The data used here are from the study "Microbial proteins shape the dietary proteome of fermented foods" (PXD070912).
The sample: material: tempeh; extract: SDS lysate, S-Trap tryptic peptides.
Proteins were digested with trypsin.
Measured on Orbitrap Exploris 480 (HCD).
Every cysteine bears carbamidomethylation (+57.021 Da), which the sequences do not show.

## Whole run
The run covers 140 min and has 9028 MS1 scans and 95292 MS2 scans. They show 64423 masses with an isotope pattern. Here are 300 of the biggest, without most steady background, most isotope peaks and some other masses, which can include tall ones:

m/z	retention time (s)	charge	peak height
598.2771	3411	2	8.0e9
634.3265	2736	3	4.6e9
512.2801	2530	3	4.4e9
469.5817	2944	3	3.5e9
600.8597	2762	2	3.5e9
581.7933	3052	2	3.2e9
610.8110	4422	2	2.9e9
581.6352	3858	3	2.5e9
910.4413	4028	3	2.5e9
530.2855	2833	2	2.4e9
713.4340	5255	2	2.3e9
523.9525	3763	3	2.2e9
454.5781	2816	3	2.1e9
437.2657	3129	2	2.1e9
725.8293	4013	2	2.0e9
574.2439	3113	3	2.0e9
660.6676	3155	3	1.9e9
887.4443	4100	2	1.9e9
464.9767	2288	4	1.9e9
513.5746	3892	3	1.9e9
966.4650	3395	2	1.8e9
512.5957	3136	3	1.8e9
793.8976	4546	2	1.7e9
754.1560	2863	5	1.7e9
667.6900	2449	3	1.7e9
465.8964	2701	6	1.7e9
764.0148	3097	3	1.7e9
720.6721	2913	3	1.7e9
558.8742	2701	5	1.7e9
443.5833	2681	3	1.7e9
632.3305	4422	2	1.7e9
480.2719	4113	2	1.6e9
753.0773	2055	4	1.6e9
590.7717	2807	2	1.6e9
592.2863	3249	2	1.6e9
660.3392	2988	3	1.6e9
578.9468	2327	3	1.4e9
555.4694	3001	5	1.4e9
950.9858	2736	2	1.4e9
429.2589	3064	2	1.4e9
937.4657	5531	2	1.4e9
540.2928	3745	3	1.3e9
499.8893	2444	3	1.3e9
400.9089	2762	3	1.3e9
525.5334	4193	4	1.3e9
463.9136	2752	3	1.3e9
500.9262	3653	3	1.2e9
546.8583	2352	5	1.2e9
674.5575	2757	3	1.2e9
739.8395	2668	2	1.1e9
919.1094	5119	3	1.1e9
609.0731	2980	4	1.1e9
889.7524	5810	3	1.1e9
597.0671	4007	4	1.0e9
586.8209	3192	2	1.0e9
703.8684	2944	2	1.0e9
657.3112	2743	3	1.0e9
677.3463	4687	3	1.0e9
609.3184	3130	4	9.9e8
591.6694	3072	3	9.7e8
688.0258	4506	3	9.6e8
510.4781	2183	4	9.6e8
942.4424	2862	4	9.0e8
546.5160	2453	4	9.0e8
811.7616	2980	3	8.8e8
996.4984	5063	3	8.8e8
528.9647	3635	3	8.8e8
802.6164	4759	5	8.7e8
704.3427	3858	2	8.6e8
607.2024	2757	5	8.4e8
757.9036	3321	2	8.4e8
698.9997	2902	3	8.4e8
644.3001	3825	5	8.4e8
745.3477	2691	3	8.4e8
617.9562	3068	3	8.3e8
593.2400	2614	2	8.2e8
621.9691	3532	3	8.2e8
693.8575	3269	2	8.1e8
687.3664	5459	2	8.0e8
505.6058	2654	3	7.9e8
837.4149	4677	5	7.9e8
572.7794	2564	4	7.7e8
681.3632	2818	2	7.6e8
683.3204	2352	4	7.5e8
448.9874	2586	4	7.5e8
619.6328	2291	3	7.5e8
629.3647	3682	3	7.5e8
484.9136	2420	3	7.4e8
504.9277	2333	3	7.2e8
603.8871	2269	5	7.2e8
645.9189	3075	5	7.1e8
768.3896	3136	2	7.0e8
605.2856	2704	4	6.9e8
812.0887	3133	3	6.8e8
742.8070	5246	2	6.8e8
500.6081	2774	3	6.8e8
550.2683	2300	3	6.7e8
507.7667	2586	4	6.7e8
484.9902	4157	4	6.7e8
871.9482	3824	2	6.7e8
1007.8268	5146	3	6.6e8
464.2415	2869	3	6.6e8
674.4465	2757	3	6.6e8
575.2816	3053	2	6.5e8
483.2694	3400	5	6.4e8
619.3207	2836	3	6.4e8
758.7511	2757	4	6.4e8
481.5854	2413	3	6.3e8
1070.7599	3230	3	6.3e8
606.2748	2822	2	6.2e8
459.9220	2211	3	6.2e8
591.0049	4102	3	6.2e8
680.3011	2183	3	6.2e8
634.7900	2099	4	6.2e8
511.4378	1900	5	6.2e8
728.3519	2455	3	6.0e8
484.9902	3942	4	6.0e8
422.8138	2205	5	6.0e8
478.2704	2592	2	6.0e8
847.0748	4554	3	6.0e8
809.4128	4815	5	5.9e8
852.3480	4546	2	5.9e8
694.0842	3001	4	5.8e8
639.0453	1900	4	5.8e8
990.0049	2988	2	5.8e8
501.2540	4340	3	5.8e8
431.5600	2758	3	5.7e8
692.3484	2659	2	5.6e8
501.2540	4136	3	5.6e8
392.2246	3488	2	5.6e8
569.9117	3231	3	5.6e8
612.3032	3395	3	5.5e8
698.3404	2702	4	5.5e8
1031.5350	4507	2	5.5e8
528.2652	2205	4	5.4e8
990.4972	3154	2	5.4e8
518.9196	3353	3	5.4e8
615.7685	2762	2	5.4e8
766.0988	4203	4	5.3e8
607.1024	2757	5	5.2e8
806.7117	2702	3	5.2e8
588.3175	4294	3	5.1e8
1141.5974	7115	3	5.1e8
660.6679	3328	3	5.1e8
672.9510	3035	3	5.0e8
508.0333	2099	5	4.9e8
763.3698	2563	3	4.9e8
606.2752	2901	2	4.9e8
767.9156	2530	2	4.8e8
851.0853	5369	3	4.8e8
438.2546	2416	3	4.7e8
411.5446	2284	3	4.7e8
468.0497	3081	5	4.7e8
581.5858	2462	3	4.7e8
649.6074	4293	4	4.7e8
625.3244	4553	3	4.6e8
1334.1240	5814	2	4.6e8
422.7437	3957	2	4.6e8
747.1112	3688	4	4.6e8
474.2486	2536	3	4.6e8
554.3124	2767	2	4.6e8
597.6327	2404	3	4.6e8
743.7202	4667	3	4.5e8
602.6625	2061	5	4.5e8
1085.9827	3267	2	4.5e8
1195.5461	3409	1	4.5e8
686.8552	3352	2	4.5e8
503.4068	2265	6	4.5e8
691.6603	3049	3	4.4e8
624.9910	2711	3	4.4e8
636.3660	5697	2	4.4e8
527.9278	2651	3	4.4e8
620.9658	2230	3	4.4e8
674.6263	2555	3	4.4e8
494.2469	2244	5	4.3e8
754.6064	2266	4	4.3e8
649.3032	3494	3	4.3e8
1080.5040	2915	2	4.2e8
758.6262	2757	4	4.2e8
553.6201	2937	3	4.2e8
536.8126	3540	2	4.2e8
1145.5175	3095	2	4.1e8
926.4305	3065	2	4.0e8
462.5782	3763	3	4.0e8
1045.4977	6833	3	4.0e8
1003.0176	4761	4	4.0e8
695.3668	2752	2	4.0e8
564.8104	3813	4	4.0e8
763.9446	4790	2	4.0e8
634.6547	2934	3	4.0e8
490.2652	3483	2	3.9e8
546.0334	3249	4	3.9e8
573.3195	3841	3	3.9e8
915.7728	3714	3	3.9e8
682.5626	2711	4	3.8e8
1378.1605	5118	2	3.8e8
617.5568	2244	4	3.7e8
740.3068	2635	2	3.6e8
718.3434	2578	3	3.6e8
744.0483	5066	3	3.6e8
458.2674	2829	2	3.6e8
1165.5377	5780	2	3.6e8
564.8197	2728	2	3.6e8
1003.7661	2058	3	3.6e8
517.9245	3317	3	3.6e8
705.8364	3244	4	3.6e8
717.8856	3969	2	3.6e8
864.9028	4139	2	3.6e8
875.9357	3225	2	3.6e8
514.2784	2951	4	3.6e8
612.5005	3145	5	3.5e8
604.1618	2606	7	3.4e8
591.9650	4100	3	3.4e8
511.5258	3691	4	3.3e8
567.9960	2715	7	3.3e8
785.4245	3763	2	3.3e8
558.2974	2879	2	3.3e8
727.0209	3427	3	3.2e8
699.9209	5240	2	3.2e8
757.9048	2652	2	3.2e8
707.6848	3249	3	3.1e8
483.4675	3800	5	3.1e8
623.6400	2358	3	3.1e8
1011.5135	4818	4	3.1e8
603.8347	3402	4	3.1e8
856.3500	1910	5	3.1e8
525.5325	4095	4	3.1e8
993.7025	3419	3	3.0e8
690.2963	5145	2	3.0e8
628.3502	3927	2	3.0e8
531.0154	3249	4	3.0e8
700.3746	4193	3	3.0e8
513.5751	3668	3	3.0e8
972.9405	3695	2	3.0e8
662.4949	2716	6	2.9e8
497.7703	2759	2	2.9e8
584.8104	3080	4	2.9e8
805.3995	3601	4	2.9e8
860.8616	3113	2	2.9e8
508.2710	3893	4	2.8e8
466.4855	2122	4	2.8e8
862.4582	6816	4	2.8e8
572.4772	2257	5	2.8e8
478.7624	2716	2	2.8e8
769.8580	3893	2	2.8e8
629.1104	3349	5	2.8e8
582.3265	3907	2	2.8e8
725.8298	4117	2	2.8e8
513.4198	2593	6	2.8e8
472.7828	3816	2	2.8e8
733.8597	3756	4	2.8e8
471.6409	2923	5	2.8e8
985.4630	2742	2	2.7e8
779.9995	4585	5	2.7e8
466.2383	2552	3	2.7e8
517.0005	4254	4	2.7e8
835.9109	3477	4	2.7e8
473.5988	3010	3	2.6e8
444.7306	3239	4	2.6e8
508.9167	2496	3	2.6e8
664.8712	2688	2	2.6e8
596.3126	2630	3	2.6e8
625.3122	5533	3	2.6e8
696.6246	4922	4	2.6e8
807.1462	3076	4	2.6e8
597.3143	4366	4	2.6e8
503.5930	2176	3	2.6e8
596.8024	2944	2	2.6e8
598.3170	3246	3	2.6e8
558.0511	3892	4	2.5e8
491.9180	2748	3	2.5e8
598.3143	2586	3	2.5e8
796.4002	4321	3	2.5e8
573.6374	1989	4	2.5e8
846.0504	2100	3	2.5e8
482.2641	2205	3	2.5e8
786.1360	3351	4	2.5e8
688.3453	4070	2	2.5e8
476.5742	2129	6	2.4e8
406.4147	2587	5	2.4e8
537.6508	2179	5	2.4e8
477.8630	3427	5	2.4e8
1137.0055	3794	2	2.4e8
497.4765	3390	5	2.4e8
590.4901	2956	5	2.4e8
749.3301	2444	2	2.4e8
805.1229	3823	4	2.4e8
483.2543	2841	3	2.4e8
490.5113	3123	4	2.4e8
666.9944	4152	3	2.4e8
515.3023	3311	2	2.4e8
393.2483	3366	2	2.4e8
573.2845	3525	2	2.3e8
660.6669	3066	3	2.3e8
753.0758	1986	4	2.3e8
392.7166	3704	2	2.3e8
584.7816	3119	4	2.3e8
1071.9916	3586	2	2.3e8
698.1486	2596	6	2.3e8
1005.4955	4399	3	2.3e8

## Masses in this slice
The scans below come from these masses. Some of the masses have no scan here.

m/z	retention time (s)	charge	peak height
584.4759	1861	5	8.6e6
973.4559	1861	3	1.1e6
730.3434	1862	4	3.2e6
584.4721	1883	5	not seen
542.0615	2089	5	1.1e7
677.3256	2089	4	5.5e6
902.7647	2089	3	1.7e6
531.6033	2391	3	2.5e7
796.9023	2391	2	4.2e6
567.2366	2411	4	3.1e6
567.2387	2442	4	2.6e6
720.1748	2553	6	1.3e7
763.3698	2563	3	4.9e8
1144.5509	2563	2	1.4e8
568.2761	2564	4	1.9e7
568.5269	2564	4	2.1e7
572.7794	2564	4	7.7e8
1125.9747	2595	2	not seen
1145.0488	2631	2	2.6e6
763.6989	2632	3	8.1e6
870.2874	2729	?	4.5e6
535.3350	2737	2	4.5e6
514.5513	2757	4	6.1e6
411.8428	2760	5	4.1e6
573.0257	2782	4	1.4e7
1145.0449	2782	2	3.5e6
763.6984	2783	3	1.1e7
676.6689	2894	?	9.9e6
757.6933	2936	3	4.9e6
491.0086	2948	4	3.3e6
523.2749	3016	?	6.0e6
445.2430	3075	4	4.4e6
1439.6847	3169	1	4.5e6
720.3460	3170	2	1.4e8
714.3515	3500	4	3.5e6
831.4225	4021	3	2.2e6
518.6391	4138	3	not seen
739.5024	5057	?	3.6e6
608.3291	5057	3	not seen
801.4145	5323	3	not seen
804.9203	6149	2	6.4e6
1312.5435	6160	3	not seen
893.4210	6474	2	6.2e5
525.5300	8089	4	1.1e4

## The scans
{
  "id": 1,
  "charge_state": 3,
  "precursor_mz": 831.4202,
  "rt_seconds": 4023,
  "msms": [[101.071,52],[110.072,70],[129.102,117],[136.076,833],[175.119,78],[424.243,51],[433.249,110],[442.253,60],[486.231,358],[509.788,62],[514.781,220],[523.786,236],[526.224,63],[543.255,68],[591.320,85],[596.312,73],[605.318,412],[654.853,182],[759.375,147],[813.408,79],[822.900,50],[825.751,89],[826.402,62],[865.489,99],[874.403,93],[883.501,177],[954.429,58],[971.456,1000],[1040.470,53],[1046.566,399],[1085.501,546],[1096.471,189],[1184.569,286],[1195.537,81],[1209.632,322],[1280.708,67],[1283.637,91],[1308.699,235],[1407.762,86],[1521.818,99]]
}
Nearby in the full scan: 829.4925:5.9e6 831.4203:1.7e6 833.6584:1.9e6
First choice: ALRVPSGTTYYVVNPDNNENLR
Match confidence: probable
Peak identities: immonium Y = 136.076, y_1 = 175.119, b_9-18(2+) = 433.249, b_9(2+) = 442.253, y_8(2+) = 486.231, b_10-18(2+) = 514.781, b_10(2+) = 523.786, y_9(2+) = 543.255, b_11-18(2+) = 596.312, b_11(2+) = 605.318, b_12(2+) = 654.853, y_6 = 759.375, precursor-17(3+) = 825.751, b_9-18 = 865.489, y_7 = 874.403, b_9 = 883.501, y_8-17 = 954.429, y_8 = 971.456, b_10 = 1046.566, y_9 = 1085.501, y_10 = 1184.569, b_11 = 1209.632, a_12 = 1280.708, y_11 = 1283.637, b_12 = 1308.699, b_13 = 1407.762, b_14 = 1521.818

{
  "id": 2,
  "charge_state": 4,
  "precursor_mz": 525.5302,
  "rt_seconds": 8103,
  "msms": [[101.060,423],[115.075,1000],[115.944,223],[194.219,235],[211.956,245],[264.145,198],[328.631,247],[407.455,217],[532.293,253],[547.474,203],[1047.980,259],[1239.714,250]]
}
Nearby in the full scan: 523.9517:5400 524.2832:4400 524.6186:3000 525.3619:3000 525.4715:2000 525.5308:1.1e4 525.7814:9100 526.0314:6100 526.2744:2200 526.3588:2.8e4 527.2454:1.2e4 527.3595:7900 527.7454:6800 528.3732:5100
First choice: SVKPDNFTFPFVLKACTK
Match confidence: uncertain
Peak identities: b_5(2+) = 264.145, y_9(2+) = 532.293

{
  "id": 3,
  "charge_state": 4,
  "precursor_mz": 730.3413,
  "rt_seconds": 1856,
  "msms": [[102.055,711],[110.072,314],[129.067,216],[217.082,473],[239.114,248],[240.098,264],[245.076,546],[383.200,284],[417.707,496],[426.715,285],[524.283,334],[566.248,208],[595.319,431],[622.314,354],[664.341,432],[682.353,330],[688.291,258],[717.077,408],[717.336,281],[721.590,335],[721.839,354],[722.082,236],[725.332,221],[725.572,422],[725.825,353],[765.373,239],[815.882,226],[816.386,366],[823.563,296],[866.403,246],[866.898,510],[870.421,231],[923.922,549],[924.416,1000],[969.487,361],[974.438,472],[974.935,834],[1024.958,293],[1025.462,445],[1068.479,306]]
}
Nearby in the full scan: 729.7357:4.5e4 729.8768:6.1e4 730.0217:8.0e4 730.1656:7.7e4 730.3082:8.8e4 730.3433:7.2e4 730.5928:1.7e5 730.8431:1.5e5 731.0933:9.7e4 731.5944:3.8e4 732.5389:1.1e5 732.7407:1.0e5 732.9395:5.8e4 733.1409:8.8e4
First choice: HTTIAASTSTTDTSDANHHPTTEHEKK
Match confidence: probable
Peak identities: immonium E = 102.055, immonium H = 110.072, b_2 = 239.114, b_8-18(2+) = 383.200, b_9-18(2+) = 426.715, b_5 = 524.283, b_6 = 595.319, y_10(2+) = 622.314, b_7-18 = 664.341, b_7 = 682.353, y_14(2+) = 815.882, y_14(2+) M+1 = 816.386, y_15(2+) = 866.403, y_15(2+) M+1 = 866.898, b_9 = 870.421, y_16(2+) = 923.922, y_16(2+) M+1 = 924.416, y_8 = 969.487, y_17(2+) = 974.438, y_17(2+) M+1 = 974.935, y_18(2+) = 1024.958, y_18(2+) M+1 = 1025.462, y_19(2+) = 1068.479

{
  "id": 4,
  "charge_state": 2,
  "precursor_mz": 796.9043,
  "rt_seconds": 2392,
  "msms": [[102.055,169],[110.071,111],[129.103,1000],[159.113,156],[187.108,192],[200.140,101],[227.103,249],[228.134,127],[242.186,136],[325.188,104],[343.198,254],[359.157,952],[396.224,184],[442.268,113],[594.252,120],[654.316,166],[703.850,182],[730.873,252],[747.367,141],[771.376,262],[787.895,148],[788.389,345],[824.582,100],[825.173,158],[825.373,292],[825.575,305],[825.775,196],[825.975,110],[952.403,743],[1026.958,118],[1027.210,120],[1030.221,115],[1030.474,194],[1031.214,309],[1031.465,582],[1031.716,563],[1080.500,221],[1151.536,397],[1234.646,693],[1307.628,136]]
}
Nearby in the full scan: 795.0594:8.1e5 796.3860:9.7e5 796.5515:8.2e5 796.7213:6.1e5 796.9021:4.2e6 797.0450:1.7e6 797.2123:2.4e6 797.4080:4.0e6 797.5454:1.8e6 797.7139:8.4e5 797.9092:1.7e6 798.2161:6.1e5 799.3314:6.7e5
First choice: VSVGVAKPEETHPEN
Match confidence: secure
Peak identities: immonium E = 102.055, immonium H = 110.071, a_2 = 159.113, b_2 = 187.108, internal-AK = 200.140, internal-PE = 227.103, internal-GVA = 228.134, b_4-18 = 325.188, b_4 = 343.198, y_3 = 359.157, b_5 = 442.268, internal-PEETH = 594.252, y_12(2+) = 654.316, y_13(2+) = 703.850, b_14(2+) = 730.873, y_14(2+) = 747.367, precursor-18(2+) = 787.895, precursor-17(2+) = 788.389, y_8 = 952.403, y_9 = 1080.500, y_10 = 1151.536, b_12 = 1234.646, y_12 = 1307.628

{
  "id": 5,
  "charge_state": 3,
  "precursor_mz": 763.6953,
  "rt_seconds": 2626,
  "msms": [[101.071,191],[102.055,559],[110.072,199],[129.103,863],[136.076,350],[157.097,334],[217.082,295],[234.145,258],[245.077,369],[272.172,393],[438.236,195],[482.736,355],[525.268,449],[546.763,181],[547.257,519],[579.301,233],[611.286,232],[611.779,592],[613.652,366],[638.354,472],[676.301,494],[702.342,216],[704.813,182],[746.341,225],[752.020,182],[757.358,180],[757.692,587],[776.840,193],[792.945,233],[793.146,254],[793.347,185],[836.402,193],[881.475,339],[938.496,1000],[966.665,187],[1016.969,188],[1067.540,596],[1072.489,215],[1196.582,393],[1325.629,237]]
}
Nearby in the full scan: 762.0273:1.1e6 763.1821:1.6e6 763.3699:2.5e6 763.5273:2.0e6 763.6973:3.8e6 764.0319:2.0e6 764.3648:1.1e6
First choice: KQGQHQ[+0.9840]QQEEEGGSVLSGFSK
Match confidence: uncertain
Also possible: KQGQHQQ[+0.9840]QEEEGGSVLSGFSK (uncertain)
Peak identities for the leading candidate: immonium Q = 101.071, immonium E = 102.055, immonium H = 110.072, y_1-18 = 129.103, y_2 = 234.145, y_4 = 438.236, b_8(2+) = 482.736, y_5 = 525.268, b_9(2+) = 547.257, b_5 = 579.301, b_10(2+) = 611.779, y_6 = 638.354, b_11(2+) = 676.301, b_12(2+) = 704.813, precursor-18(3+) = 757.692, b_14(2+) = 776.840, b_7 = 836.402, y_9 = 881.475, y_10 = 938.496, y_19(2+) = 1016.969, y_11 = 1067.540, y_20-17(2+) = 1072.489, y_12 = 1196.582, y_13 = 1325.629

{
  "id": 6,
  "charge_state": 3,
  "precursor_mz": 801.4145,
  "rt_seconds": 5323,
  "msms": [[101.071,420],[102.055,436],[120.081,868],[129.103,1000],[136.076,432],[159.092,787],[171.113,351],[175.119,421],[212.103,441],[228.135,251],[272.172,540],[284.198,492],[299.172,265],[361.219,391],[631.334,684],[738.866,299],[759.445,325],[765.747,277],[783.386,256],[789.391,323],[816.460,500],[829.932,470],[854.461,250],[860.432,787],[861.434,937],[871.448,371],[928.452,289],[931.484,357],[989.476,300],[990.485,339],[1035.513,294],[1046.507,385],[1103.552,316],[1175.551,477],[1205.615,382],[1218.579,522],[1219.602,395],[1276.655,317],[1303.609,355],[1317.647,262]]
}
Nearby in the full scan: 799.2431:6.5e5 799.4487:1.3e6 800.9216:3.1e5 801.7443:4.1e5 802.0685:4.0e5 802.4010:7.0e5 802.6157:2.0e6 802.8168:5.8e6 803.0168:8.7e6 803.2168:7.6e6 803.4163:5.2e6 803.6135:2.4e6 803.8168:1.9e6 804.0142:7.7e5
First choice: GTSAVEGVATLIQEDDGPTTVSVR
Match confidence: probable
Peak identities: immonium Q = 101.071, immonium E = 102.055, y_1 = 175.119, y_3 = 361.219, y_7 = 759.445, y_8 = 816.460, y_9 = 931.484, y_10 = 1046.507, y_11 = 1175.551, y_12 = 1303.609

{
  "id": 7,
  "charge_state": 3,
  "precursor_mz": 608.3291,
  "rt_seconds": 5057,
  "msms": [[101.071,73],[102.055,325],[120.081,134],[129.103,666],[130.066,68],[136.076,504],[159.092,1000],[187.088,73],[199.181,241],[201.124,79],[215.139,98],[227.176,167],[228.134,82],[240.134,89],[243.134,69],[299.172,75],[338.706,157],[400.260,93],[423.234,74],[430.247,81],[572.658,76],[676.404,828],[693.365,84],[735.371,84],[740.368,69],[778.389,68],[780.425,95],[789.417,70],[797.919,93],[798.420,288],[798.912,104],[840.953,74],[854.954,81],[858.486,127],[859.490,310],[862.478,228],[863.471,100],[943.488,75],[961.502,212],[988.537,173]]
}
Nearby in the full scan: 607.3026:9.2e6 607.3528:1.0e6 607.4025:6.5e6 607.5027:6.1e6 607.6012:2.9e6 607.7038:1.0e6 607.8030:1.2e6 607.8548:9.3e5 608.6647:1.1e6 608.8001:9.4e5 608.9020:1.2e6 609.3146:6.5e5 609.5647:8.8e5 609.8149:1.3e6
First choice: TAKVPVDSYWPTLFAK
Match confidence: probable
Peak identities: immonium F = 120.081, y_1-18 = 129.103, immonium Y = 136.076, immonium W = 159.092, y_2-17 = 201.124, internal-TL = 215.139, y_6(2+) = 338.706, b_4 = 400.260, y_7-17(2+) = 423.234, y_6 = 676.404, b_8-18 = 780.425, b_8 = 798.420, y_7 = 862.478, b_9-18 = 943.488, b_9 = 961.502

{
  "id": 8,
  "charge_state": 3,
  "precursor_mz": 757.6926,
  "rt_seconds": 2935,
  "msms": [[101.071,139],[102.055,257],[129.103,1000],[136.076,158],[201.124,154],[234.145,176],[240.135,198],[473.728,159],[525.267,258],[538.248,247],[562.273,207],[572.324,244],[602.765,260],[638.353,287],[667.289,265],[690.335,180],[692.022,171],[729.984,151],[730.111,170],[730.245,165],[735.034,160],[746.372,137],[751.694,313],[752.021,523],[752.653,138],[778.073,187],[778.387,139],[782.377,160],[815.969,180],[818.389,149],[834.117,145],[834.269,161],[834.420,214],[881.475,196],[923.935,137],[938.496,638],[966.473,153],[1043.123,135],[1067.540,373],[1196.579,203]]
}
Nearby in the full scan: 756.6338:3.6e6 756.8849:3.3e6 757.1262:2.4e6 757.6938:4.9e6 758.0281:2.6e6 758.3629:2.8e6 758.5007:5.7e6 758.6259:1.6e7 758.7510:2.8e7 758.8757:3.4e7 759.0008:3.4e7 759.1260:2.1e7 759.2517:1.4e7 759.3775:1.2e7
First choice: KQGQ[-17.0265]HQQQEEEGGSVLSGFSK
Match confidence: uncertain
Also possible: KQ[-17.0265]GQHQQQEEEGGSVLSGFSK (outside chance)
Peak identities for the leading candidate: immonium Q = 101.071, immonium E = 102.055, y_1-18 = 129.103, internal-LS = 201.124, y_2 = 234.145, b_2-17 = 240.135, b_8(2+) = 473.728, y_5 = 525.267, b_9(2+) = 538.248, b_5 = 562.273, b_10(2+) = 602.765, y_6 = 638.353, b_11(2+) = 667.289, b_6 = 690.335, precursor-18(3+) = 751.694, precursor-17(3+) = 752.021, y_15-18(2+) = 782.377, b_7 = 818.389, y_9 = 881.475, y_17(2+) = 923.935, y_10 = 938.496, y_11 = 1067.540, y_12 = 1196.579

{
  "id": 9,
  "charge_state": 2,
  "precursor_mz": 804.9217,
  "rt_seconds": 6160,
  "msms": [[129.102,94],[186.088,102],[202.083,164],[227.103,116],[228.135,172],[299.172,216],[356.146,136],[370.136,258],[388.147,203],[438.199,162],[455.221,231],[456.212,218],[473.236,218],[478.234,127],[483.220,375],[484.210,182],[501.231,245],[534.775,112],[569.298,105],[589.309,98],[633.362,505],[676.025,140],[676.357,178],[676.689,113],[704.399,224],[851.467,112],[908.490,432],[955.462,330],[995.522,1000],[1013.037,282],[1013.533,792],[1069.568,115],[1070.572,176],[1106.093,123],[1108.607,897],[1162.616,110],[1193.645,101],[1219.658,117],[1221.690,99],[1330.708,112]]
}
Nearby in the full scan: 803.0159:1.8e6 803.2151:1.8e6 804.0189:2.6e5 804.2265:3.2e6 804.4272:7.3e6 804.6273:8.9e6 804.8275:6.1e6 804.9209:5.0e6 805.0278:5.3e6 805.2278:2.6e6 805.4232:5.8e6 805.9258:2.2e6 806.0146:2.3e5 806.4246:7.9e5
First choice: EGSNILSGFAPEFLK
Match confidence: secure
Peak identities: y_1-18 = 129.102, internal-SN = 202.083, internal-PE = 227.103, internal-NI = 228.135, b_4-18 = 370.136, b_4 = 388.147, a_5 = 473.236, b_5-18 = 483.220, b_5-17 = 484.210, b_5 = 501.231, y_5 = 633.362, y_6 = 704.399, y_7 = 851.467, y_8 = 908.490, y_9 = 995.522, y_10 = 1108.607, y_11 = 1221.690

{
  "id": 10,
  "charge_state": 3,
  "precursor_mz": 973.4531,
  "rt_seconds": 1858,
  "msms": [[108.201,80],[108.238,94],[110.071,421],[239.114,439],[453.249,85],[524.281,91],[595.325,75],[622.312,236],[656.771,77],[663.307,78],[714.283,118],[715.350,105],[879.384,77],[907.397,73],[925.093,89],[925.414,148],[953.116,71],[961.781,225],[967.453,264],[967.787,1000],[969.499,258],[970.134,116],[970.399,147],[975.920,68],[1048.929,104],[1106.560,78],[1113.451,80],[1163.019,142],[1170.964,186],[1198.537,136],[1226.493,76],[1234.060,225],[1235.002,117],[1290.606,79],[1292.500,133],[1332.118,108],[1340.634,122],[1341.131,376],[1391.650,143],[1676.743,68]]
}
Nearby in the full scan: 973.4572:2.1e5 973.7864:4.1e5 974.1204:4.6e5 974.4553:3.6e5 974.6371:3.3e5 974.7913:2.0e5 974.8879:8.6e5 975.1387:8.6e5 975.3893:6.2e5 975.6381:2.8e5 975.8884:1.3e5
Same neutral mass as scan 3, at another charge and at about the same time. Recurring here: that scan's b_2, b_5, b_6, y_8 and y_10(2+).
First choice: HTTIAASTSTTDTSDANHHPTTEHEKK
Match confidence: probable
Peak identities: immonium H = 110.071, b_2 = 239.114, b_4 = 453.249, b_5 = 524.281, b_6 = 595.325, y_10(2+) = 622.312, precursor-18(3+) = 967.453, precursor-17(3+) = 967.787, y_8 = 969.499, y_9 = 1106.560, y_25-17(2+) = 1332.118, y_25(2+) = 1340.634, y_25(2+) M+1 = 1341.131

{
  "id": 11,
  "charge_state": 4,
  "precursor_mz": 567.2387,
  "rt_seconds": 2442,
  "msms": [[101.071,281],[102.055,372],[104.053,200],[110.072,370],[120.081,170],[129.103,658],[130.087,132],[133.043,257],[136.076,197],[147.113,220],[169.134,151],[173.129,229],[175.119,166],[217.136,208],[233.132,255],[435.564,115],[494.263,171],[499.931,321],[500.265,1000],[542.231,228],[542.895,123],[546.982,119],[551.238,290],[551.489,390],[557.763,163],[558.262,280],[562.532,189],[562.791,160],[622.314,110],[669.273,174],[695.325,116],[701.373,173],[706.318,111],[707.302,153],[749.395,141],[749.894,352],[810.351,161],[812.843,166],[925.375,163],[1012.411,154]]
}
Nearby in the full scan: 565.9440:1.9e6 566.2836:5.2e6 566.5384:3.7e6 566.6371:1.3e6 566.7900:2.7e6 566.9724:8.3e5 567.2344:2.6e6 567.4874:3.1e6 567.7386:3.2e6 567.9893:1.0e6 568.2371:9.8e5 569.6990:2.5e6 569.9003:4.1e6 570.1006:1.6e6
First choice: M[+15.9949]IDEHPNLCQSDDECMKK
Match confidence: probable
Peak identities: immonium Q = 101.071, immonium E = 102.055, immonium M = 104.053, immonium H = 110.072, y_1-18 = 129.103, y_1-17 = 130.087, immonium C(cam) = 133.043, y_1 = 147.113, a_2 = 233.132, y_13(3+) = 542.231, precursor-64(4+) = 551.238, precursor-64(4+) M+1 = 551.489, y_16(3+) = 669.273, y_5 = 695.325, y_11(2+) = 707.302, y_6 = 810.351, y_13(2+) = 812.843, y_7 = 925.375, y_8 = 1012.411

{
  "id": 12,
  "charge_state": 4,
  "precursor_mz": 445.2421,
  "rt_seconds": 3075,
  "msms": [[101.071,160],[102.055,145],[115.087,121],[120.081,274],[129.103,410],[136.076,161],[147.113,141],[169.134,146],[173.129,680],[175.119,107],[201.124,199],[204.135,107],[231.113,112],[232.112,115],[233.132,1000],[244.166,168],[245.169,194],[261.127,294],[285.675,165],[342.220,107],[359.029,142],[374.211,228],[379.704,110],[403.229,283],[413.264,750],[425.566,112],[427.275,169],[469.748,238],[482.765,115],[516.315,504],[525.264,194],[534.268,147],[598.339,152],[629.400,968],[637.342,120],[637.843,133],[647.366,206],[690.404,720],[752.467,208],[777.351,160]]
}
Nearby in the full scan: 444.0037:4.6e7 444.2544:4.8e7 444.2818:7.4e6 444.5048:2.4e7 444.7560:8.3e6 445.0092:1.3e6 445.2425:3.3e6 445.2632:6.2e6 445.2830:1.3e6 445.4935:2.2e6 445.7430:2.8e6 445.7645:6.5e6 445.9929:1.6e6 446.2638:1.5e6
First choice: CVKPLLEYQACIKR
Match confidence: probable
Peak identities: immonium Q = 101.071, immonium E = 102.055, immonium Y = 136.076, y_1 = 175.119, a_2 = 232.112, y_6-17(2+) = 379.704, y_7(2+) = 469.748, y_8-18(2+) = 525.264, y_8(2+) = 534.268, b_5 = 598.339, y_5 = 647.366

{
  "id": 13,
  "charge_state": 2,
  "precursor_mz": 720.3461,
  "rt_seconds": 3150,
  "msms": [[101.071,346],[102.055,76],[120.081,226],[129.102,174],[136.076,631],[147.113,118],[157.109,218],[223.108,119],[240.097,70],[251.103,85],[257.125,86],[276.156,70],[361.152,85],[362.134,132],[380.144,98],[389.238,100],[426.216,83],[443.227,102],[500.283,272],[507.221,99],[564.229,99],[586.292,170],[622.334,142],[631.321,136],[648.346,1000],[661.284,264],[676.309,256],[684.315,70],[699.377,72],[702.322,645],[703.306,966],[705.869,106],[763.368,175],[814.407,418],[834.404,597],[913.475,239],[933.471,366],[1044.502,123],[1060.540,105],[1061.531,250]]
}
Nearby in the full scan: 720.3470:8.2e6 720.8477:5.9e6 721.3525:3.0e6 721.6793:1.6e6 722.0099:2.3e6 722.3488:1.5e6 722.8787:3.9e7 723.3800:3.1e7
First choice: YSQQVADCVLEK
Match confidence: secure
Peak identities: immonium Q = 101.071, immonium E = 102.055, y_1-18 = 129.102, immonium Y = 136.076, y_1 = 147.113, a_2 = 223.108, b_2 = 251.103, internal-QQ = 257.125, y_2 = 276.156, b_3-18 = 361.152, b_3-17 = 362.134, y_3 = 389.238, internal-SQQV = 443.227, b_4 = 507.221, y_10-18(2+) = 586.292, y_5 = 648.346, y_6 = 763.368, y_7 = 834.404, y_8 = 933.471, y_9-17 = 1044.502, y_9 = 1061.531
Looks chimeric with: ESYFVDAQPQQK (2+), giving b_3 = 380.144, y_4 = 500.283, y_6 = 699.377, y_7 = 814.407, y_8 = 913.475, y_9 = 1060.540

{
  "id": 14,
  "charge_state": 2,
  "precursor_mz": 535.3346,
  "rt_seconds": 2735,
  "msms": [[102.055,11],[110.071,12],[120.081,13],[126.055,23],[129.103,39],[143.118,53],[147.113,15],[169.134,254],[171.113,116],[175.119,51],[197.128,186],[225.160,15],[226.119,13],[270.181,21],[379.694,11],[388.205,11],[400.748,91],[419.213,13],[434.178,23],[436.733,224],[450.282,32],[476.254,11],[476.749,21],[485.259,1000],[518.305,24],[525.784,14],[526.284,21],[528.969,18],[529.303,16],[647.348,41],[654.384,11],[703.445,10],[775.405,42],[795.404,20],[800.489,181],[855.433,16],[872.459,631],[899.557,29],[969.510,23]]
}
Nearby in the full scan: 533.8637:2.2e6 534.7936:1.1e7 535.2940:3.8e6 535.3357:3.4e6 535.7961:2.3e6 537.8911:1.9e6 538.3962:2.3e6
First choice: AVVPESVLKK
Match confidence: probable
Peak identities: immonium E = 102.055, y_1-18 = 129.103, a_2 = 143.118, y_1 = 147.113, b_2 = 171.113, b_3 = 270.181, y_7(2+) = 400.748, y_8(2+) = 450.282, y_7 = 800.489, y_8 = 899.557

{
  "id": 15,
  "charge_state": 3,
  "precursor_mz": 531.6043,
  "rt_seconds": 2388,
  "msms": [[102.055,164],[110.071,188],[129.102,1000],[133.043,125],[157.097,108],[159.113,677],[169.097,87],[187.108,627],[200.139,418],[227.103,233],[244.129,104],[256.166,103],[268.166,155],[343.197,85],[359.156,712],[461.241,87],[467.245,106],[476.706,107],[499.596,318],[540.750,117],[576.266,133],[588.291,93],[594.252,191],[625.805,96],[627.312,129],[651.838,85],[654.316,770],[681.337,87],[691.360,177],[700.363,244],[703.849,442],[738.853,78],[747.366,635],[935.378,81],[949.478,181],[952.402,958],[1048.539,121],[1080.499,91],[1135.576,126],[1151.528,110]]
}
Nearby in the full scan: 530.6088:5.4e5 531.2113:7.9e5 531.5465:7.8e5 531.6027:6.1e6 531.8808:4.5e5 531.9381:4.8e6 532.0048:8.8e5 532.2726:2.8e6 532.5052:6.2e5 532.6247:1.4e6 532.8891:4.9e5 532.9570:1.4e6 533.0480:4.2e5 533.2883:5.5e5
The same neutral mass as scan 4, at another charge and at about the same time. Shared peaks include scan 4's b_4, y_3, y_8, y_9, y_10, y_12(2+), y_13(2+) and y_14(2+).
First choice: VSVGVAKPEETHPEN
Match confidence: secure
Peak identities: immonium E = 102.055, immonium H = 110.071, internal-VG-28 = 129.102, internal-VG = 157.097, a_2 = 159.113, b_2-18 = 169.097, b_2 = 187.108, internal-AK = 200.139, internal-PE = 227.103, internal-SVG = 244.129, internal-VGV = 256.166, b_3-18 = 268.166, b_4 = 343.197, y_3 = 359.156, y_8(2+) = 476.706, y_9(2+) = 540.750, y_10(2+) = 576.266, internal-PEETH = 594.252, y_11(2+) = 625.805, y_12(2+) = 654.316, y_13(2+) = 703.849, y_14-17(2+) = 738.853, y_14(2+) = 747.366, y_8-17 = 935.378, y_8 = 952.402, y_9 = 1080.499, y_10 = 1151.528

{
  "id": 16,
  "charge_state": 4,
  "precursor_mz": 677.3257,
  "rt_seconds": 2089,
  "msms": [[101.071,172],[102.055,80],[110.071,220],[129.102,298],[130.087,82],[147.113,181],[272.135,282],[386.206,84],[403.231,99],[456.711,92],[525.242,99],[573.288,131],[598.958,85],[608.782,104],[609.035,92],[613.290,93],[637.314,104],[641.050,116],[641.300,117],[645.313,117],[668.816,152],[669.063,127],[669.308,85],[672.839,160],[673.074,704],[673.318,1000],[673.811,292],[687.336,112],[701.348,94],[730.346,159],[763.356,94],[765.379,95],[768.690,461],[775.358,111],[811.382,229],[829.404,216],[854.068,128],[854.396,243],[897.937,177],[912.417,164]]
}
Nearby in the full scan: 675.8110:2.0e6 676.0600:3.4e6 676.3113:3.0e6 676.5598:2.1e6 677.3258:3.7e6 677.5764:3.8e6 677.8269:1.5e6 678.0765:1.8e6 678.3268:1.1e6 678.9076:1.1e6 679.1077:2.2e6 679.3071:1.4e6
First choice: RDRDFGVVAEQQQQHHQEDQQK
Match confidence: secure
Peak identities: immonium Q = 101.071, immonium E = 102.055, immonium H = 110.071, y_1-18 = 129.102, y_1-17 = 130.087, y_1 = 147.113, b_2 = 272.135, y_3-17 = 386.206, y_3 = 403.231, y_7(2+) = 456.711, y_8(2+) = 525.242, b_10(2+) = 573.288, b_15(3+) = 598.958, b_11(2+) = 637.314, precursor-17(4+) = 673.074, precursor-17(4+) M+1 = 673.318, b_17(3+) = 687.336, b_12(2+) = 701.348, b_18(3+) = 730.346, b_13(2+) = 765.379, b_19(3+) = 768.690, y_6 = 775.358, b_20(3+) = 811.382, b_14(2+) = 829.404, b_21(3+) = 854.068, b_21(3+) M+1 = 854.396, b_15(2+) = 897.937, y_7 = 912.417

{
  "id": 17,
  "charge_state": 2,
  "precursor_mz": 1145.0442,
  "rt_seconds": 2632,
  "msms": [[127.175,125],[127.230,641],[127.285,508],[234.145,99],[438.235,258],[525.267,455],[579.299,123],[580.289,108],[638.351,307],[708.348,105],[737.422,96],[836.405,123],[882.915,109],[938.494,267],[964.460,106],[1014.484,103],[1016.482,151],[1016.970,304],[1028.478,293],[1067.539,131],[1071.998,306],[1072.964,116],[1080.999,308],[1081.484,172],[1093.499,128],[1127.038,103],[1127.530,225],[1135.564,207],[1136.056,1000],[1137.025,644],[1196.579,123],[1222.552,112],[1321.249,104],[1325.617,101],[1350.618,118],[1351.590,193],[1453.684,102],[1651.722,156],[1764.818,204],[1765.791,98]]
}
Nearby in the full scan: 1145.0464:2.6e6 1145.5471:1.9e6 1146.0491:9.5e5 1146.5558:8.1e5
First choice: KQGQHQ[+0.9840]QQEEEGGSVLSGFSK
Match confidence: uncertain
Also possible: KQGQ[+0.9840]HQQQEEEGGSVLSGFSK (outside chance); KQ[+0.9840]GQHQQQEEEGGSVLSGFSK (outside chance)
Peak identities for the leading candidate: y_2 = 234.145, y_4 = 438.235, y_5 = 525.267, b_5 = 579.299, y_6 = 638.351, b_6 = 708.348, y_7 = 737.422, b_7 = 836.405, b_16(2+) = 882.915, y_10 = 938.494, b_8 = 964.460, y_19(2+) = 1016.970, b_19(2+) = 1028.478, y_11 = 1067.539, b_20(2+) = 1071.998, y_20(2+) = 1080.999, b_9 = 1093.499, y_12 = 1196.579, b_10 = 1222.552, y_13 = 1325.617, b_11 = 1351.590, y_14 = 1453.684, b_15 = 1651.722, b_16 = 1764.818

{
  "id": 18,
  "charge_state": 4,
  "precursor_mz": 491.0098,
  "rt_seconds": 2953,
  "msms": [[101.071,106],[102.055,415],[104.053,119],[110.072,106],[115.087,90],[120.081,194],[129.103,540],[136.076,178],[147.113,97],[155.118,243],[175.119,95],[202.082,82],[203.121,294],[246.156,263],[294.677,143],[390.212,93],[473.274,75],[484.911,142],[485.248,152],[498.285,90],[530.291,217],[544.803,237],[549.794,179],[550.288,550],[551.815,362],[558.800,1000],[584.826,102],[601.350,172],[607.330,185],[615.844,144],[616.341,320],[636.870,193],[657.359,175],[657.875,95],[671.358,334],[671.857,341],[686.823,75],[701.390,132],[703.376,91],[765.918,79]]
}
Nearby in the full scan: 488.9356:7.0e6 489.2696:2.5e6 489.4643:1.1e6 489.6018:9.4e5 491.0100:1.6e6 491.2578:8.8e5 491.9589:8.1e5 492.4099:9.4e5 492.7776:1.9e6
First choice: VMSNQEAVSAIKDVKDAR
Match confidence: probable
Peak identities: immonium Q = 101.071, immonium E = 102.055, immonium M = 104.053, y_1 = 175.119, a_2 = 203.121, y_2 = 246.156, y_5(2+) = 294.677, y_10(2+) = 551.815, y_11(2+) = 601.350, y_12(2+) = 636.870, y_13(2+) = 701.390, y_6 = 703.376

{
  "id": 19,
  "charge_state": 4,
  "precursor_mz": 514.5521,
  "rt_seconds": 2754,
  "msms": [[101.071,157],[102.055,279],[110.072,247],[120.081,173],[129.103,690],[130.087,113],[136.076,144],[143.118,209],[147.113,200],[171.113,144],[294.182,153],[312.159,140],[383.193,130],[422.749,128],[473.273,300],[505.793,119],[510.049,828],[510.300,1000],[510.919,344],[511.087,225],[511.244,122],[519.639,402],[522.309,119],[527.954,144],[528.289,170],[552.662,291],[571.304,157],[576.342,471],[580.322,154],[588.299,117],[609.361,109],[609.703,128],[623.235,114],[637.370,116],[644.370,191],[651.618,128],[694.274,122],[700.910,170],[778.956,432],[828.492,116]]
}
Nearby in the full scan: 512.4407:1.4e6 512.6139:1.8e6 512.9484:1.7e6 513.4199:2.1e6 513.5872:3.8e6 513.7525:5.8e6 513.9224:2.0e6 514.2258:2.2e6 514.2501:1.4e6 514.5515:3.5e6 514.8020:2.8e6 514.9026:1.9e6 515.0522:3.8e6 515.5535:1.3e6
First choice: QTVAVGVIKSVEKKDPTGAK
Match confidence: secure
Peak identities: a_1 = 101.071, immonium E = 102.055, y_1-18 = 129.103, y_1-17 = 130.087, internal-VA-28 = 143.118, y_1 = 147.113, internal-VA = 171.113, b_3-17 = 312.159, b_4-17 = 383.193, y_8(2+) = 422.749, y_5 = 473.273, precursor-18(4+) = 510.049, precursor-17(4+) = 510.300, y_15(3+) = 519.639, y_10-17(2+) = 528.289, y_16(3+) = 552.662, y_17(3+) = 576.342, y_11(2+) = 580.322, y_6 = 588.299, y_18(3+) = 609.361, b_7-18 = 637.370, y_12(2+) = 644.370, y_13(2+) = 700.910, y_15(2+) = 778.956, y_16(2+) = 828.492

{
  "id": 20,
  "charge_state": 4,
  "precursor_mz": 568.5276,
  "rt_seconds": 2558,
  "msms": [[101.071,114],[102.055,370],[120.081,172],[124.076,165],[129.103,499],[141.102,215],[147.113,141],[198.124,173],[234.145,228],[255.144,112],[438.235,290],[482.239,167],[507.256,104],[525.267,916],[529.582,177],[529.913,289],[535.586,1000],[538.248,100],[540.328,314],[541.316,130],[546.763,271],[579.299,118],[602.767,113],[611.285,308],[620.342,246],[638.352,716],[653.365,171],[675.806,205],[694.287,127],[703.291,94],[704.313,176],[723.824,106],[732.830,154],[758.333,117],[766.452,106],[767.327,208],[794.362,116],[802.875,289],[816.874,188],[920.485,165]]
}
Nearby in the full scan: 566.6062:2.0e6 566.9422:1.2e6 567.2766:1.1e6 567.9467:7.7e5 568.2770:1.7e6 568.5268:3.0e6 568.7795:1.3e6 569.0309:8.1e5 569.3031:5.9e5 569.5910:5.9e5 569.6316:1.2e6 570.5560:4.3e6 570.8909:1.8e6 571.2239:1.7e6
First choice: unidentified

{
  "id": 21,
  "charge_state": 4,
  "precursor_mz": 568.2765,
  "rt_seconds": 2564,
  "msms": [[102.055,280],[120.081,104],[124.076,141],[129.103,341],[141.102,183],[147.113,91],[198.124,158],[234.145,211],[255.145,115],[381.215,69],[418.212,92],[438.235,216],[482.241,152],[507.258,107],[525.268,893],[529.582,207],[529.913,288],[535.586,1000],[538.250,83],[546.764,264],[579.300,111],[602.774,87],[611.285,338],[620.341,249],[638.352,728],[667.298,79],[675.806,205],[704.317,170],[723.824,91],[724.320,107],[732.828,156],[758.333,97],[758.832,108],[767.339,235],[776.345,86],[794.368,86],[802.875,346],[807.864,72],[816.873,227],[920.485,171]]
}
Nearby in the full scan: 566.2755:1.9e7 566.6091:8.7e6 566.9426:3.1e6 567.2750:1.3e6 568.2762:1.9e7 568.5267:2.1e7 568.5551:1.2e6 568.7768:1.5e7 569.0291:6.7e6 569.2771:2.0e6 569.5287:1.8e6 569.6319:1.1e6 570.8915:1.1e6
First choice: KQGQHQQQEEEGGS[-18.0106]VLSGFSK
Match confidence: probable
Peak identities: immonium E = 102.055, b_2-18(2+) = 120.081, y_1-18 = 129.103, y_1 = 147.113, y_2 = 234.145, y_3 = 381.215, b_7(2+) = 418.212, y_4 = 438.235, b_8(2+) = 482.241, y_5-18 = 507.258, y_5 = 525.268, b_9-17(2+) = 538.250, b_9(2+) = 546.764, b_5 = 579.300, b_10-17(2+) = 602.774, b_10(2+) = 611.285, y_6-18 = 620.341, y_6 = 638.352, b_11-17(2+) = 667.298, b_11(2+) = 675.806, b_12(2+) = 704.317, b_13-18(2+) = 723.824, b_13-17(2+) = 724.320, b_13(2+) = 732.828, b_14-18(2+) = 758.333, b_14-17(2+) = 758.832, b_14(2+) = 767.339, b_15-18(2+) = 807.864, b_15(2+) = 816.873, y_10 = 920.485

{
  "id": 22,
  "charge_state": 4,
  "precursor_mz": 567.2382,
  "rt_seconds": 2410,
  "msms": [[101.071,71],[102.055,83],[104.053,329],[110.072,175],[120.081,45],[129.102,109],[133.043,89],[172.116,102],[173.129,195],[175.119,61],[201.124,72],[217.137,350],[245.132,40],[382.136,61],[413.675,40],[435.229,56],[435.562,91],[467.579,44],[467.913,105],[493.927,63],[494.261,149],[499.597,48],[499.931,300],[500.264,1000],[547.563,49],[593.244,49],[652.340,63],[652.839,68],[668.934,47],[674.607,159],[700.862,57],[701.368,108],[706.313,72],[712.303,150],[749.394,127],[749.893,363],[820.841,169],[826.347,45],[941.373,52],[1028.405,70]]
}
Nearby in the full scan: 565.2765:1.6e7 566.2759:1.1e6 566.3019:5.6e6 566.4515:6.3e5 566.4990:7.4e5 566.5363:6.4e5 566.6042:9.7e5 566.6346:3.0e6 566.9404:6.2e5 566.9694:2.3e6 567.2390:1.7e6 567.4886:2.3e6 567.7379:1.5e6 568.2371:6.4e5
First choice: MIDEHPNLCQSDDECM[+15.9949]KK
Match confidence: probable
Peak identities: immonium Q = 101.071, immonium E = 102.055, immonium M = 104.053, immonium H = 110.072, y_1-18 = 129.102, immonium C(cam) = 133.043, a_2 = 217.137, b_2 = 245.132, internal-DEH = 382.136, y_6(2+) = 413.675, y_13(3+) = 547.563, y_14(3+) = 593.244, y_16(3+) = 674.607, y_17(3+) = 712.303, y_13(2+) = 820.841, y_6 = 826.347, y_7 = 941.373, y_8 = 1028.405

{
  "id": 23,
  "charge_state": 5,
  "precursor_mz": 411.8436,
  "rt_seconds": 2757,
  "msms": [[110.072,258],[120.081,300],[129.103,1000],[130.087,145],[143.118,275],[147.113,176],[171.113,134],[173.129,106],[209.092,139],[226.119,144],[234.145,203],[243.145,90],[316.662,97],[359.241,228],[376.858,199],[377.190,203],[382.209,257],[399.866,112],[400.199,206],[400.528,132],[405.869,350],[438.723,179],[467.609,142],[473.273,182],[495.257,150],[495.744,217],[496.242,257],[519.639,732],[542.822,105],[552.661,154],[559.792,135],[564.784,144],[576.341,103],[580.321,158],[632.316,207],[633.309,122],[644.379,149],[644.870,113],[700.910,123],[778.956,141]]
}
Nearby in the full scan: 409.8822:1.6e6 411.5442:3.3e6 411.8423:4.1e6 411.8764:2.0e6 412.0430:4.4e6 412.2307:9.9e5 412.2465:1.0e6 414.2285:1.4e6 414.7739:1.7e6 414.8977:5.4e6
The same neutral mass as scan 19, in a different charge state and at about the same time. Recurring here: that scan's y_1, y_5, y_11(2+), y_13(2+), y_15(2+), y_15(3+), y_16(3+) and y_17(3+).
First choice: QTVAVGVIKSVEKKDPTGAK
Match confidence: probable
Peak identities: y_1-18 = 129.103, y_1-17 = 130.087, y_1 = 147.113, b_4-18 = 382.209, y_13(3+) = 467.609, y_5 = 473.273, y_15(3+) = 519.639, y_16(3+) = 552.661, y_17(3+) = 576.341, y_11(2+) = 580.321, y_13(2+) = 700.910, y_15(2+) = 778.956

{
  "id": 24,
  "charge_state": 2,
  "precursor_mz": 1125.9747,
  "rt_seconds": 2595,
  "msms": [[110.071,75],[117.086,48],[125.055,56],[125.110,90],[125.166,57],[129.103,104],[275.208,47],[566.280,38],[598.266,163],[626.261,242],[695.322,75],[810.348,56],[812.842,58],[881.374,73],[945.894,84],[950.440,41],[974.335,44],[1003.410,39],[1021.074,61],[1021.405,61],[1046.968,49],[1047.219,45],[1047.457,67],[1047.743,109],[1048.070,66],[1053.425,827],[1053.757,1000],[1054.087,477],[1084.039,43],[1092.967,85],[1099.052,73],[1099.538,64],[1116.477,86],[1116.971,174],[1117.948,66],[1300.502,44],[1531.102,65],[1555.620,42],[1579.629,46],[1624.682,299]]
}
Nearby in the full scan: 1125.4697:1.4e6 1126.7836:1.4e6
First choice: MIDEHPNLCQSDDECMKK via the M+1 peak
Match confidence: secure
Peak identities: immonium H = 110.071, y_1-18 = 129.103, y_2 = 275.208, y_4 = 566.280, a_5 = 598.266, b_5 = 626.261, y_5 = 695.322, y_6 = 810.348, y_13(2+) = 812.842, y_14(2+) = 881.374, y_15(2+) = 945.894, b_8 = 950.440, y_16(2+) = 1003.410, y_10 = 1300.502, b_13 = 1555.620, y_13 = 1624.682

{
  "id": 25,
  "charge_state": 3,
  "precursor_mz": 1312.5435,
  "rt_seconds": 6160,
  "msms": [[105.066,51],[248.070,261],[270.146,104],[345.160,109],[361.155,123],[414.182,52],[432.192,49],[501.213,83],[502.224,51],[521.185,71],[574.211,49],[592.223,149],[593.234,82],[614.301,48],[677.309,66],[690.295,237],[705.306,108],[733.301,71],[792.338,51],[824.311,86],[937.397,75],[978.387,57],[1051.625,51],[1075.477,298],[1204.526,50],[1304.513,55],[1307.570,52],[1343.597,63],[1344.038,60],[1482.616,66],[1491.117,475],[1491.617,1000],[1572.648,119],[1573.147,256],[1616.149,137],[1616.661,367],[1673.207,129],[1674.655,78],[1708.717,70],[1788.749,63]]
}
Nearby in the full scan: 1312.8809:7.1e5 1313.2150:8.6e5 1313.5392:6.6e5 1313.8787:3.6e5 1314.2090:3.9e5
First choice: SCICALSYPAQCFCVDITDFCYEPCKPSEDDK
Match confidence: probable
Peak identities: b_2 = 248.070, internal-ICA = 345.160, b_3 = 361.155, internal-CALS = 432.192, b_4 = 521.185, b_5-18 = 574.211, b_5 = 592.223, y_5 = 593.234, a_6 = 677.309, y_6 = 690.295, b_6 = 705.306, b_7 = 792.338, b_8-18 = 937.397, y_9 = 1075.477, y_10 = 1204.526, y_24-17(2+) = 1482.616, y_24(2+) = 1491.117, y_24(2+) M+1 = 1491.617, y_25(2+) = 1572.648, y_25(2+) M+1 = 1573.147, y_26(2+) = 1616.149, y_26(2+) M+1 = 1616.661, y_13 = 1674.655

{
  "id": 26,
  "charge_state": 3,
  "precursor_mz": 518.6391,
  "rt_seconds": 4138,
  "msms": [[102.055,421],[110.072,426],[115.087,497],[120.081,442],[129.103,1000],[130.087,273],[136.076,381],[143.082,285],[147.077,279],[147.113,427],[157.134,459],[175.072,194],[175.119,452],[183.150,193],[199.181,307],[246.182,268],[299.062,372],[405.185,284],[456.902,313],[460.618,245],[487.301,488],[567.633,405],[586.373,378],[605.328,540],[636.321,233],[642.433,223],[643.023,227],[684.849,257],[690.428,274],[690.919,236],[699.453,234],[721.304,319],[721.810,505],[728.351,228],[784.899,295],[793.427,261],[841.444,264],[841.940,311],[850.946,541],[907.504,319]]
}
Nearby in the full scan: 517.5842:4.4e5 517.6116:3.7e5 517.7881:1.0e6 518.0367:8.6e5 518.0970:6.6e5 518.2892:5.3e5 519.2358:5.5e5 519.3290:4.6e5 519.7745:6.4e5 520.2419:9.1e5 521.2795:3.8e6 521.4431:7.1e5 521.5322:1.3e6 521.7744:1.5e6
First choice: SSPNDKLLLVQALR
Match confidence: probable
Peak identities: a_2 = 147.077, b_2 = 175.072, y_1 = 175.119, y_12(3+) = 460.618, y_4 = 487.301, y_5 = 586.373, y_12(2+) = 690.428, y_6 = 699.453

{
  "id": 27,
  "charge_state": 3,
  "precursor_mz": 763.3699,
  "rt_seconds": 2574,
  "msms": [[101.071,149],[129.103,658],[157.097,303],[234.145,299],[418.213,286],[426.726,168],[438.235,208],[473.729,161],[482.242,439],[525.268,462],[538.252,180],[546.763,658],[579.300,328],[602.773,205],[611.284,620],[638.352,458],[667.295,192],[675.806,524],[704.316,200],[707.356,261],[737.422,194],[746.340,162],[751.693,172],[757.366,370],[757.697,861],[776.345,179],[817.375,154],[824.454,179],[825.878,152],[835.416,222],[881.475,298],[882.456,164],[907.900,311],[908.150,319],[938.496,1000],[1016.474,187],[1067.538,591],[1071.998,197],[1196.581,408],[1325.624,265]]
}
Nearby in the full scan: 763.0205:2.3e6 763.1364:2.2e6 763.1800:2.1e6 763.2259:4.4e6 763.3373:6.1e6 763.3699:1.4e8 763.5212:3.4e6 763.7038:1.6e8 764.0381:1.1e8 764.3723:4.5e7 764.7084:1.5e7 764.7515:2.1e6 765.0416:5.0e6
Relative to scan 21, the neutral mass is about 18.01 Da heavier. Recurring here: that scan's b_9(2+), b_10(2+), b_11(2+), b_12(2+), y_2, y_4, y_5 and y_6. Moved by the same mass, divided by the ion's charge: that scan's b_14(2+) to 776.345, b_15(2+) to 825.878, y_10 to 938.496.
First choice: KQGQHQQQEEEGGSVLSGFSK
Match confidence: secure
Peak identities: immonium Q = 101.071, y_1-18 = 129.103, y_2 = 234.145, b_7(2+) = 418.213, y_4 = 438.235, b_8-17(2+) = 473.729, b_8(2+) = 482.242, y_5 = 525.268, b_9-17(2+) = 538.252, b_9(2+) = 546.763, b_5 = 579.300, b_10-17(2+) = 602.773, b_10(2+) = 611.284, y_6 = 638.352, b_11-17(2+) = 667.295, b_11(2+) = 675.806, b_12(2+) = 704.316, b_6 = 707.356, y_7 = 737.422, precursor-18(3+) = 757.366, precursor-17(3+) = 757.697, b_14(2+) = 776.345, y_8 = 824.454, b_15(2+) = 825.878, b_7 = 835.416, y_9 = 881.475, y_10 = 938.496, y_19(2+) = 1016.474, y_11 = 1067.538, y_20-17(2+) = 1071.998, y_12 = 1196.581, y_13 = 1325.624

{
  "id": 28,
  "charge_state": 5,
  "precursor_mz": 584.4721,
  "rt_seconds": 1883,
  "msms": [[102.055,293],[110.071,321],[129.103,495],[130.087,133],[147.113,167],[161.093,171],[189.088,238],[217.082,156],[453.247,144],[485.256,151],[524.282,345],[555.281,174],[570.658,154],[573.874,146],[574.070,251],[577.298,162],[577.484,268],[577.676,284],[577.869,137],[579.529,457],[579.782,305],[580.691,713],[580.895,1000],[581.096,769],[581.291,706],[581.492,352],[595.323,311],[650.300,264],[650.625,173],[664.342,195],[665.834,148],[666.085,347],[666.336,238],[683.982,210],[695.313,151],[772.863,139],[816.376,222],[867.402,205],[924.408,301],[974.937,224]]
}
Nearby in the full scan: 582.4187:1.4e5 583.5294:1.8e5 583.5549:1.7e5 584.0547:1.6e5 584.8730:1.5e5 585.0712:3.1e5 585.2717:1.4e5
The same neutral mass as scan 10, at another charge and at about the same time. The peaks in common include that scan's b_4, b_5 and b_6.
First choice: HTTIAASTSTTDTSDANHHPTTEHEKK
Match confidence: uncertain
Peak identities: immonium E = 102.055, immonium H = 110.071, y_1-18 = 129.103, y_1-17 = 130.087, y_1 = 147.113, b_4 = 453.247, y_8(2+) = 485.256, b_5 = 524.282, b_6 = 595.323, b_19(3+) = 650.625, b_7-18 = 664.342

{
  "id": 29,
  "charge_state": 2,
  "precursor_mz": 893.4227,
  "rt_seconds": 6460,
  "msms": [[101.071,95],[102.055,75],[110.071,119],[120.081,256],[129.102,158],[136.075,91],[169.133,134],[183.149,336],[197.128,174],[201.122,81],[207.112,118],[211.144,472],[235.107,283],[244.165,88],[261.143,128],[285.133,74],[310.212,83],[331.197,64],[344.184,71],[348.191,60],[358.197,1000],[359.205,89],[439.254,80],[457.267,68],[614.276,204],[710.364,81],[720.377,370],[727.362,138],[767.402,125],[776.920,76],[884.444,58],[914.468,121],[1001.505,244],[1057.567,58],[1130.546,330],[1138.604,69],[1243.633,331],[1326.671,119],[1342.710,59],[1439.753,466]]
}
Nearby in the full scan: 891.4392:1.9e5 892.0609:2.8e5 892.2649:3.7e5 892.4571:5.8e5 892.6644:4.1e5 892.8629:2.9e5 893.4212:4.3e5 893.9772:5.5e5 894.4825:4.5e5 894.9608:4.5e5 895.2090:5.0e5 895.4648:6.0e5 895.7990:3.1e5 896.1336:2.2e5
First choice: DLQQEISDGDVEVPLE
Match confidence: probable
Peak identities: immonium Q = 101.071, immonium E = 102.055, a_2 = 201.122, y_2 = 261.143, internal-VPL = 310.212, y_3 = 358.197, y_4-18 = 439.254, y_4 = 457.267, b_5 = 614.276, b_6 = 727.362
Looks chimeric with: AYLPVIESFGFSSTLR (2+), giving b_2 = 235.107, b_3 = 348.191, y_7 = 767.402, y_8 = 914.468, y_9 = 1001.505, y_10 = 1130.546, y_11 = 1243.633, y_13 = 1439.753

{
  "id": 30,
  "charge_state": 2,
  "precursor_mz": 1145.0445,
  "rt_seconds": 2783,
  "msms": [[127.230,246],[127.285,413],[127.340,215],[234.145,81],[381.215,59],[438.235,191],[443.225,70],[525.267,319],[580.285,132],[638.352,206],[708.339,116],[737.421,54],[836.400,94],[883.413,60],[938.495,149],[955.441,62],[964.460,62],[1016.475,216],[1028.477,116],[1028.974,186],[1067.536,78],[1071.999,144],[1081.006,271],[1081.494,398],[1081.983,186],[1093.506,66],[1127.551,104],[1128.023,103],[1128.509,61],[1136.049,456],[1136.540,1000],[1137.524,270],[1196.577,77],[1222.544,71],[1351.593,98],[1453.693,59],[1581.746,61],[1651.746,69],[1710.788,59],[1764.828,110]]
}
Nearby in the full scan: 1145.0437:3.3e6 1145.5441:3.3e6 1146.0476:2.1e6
Against scan 27, the neutral mass is about 0.99 Da heavier. Recurring here: that scan's y_4, y_5, y_6, y_7, y_10, y_11, y_12 and y_19(2+). Shifted by that mass: scan 27's b_5 to 580.285, b_6 to 708.339, b_7 to 836.400.
First choice: KQ[+0.9840]GQHQQQEEEGGSVLSGFSK
Match confidence: probable
Peak identities: y_2 = 234.145, y_3 = 381.215, y_4 = 438.235, b_4 = 443.225, y_5 = 525.267, b_5 = 580.285, y_6 = 638.352, b_6 = 708.339, y_7 = 737.421, b_7 = 836.400, y_10 = 938.495, b_8 = 964.460, y_19(2+) = 1016.475, b_19(2+) = 1028.477, b_19(2+) M+1 = 1028.974, y_11 = 1067.536, b_20(2+) = 1071.999, y_20(2+) = 1081.006, b_9 = 1093.506, precursor-18(2+) = 1136.049, precursor-17(2+) = 1136.540, y_12 = 1196.577, b_10 = 1222.544, b_11 = 1351.593, y_14 = 1453.693, y_15 = 1581.746, b_15 = 1651.746, b_16 = 1764.828

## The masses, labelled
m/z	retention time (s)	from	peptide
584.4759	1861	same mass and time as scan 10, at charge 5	HTTIAASTSTTDTSDANHHPTTEHEKK
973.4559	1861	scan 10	HTTIAASTSTTDTSDANHHPTTEHEKK
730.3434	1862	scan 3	HTTIAASTSTTDTSDANHHPTTEHEKK
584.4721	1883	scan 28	HTTIAASTSTTDTSDANHHPTTEHEKK (uncertain)
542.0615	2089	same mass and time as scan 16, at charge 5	RDRDFGVVAEQQQQHHQEDQQK
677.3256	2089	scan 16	RDRDFGVVAEQQQQHHQEDQQK
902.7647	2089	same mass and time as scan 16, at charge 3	RDRDFGVVAEQQQQHHQEDQQK
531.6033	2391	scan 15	VSVGVAKPEETHPEN
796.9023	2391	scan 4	VSVGVAKPEETHPEN
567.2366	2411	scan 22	MIDEHPNLCQSDDECM[+15.9949]KK
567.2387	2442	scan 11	M[+15.9949]IDEHPNLCQSDDECMKK
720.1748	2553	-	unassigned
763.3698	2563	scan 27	KQGQHQQQEEEGGSVLSGFSK
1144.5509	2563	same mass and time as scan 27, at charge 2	KQGQHQQQEEEGGSVLSGFSK
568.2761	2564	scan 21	KQGQHQQQEEEGGS[-18.0106]VLSGFSK
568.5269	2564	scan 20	unassigned
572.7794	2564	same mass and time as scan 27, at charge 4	KQGQHQQQEEEGGSVLSGFSK
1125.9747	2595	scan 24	MIDEHPNLCQSDDECMKK via the M+1 peak
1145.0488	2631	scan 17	KQGQHQ[+0.9840]QQEEEGGSVLSGFSK (site uncertain)
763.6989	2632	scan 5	KQGQHQ[+0.9840]QQEEEGGSVLSGFSK (site uncertain)
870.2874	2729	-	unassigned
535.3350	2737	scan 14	AVVPESVLKK
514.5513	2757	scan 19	QTVAVGVIKSVEKKDPTGAK
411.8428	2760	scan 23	QTVAVGVIKSVEKKDPTGAK
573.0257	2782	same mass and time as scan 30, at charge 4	KQ[+0.9840]GQHQQQEEEGGSVLSGFSK
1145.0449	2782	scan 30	KQ[+0.9840]GQHQQQEEEGGSVLSGFSK
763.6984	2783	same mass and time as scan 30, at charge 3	KQ[+0.9840]GQHQQQEEEGGSVLSGFSK
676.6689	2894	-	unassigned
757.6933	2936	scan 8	KQGQ[-17.0265]HQQQEEEGGSVLSGFSK (only a guess)
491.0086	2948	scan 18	VMSNQEAVSAIKDVKDAR
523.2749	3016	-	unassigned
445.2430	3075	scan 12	CVKPLLEYQACIKR
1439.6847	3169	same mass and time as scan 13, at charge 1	YSQQVADCVLEK
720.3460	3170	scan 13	YSQQVADCVLEK
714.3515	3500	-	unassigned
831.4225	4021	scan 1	ALRVPSGTTYYVVNPDNNENLR
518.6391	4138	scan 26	SSPNDKLLLVQALR
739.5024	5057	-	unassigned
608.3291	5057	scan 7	TAKVPVDSYWPTLFAK
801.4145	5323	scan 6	GTSAVEGVATLIQEDDGPTTVSVR
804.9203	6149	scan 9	EGSNILSGFAPEFLK
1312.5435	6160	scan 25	SCICALSYPAQCFCVDITDFCYEPCKPSEDDK
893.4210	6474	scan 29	DLQQEISDGDVEVPLE
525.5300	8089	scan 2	SVKPDNFTFPFVLKACTK (uncertain)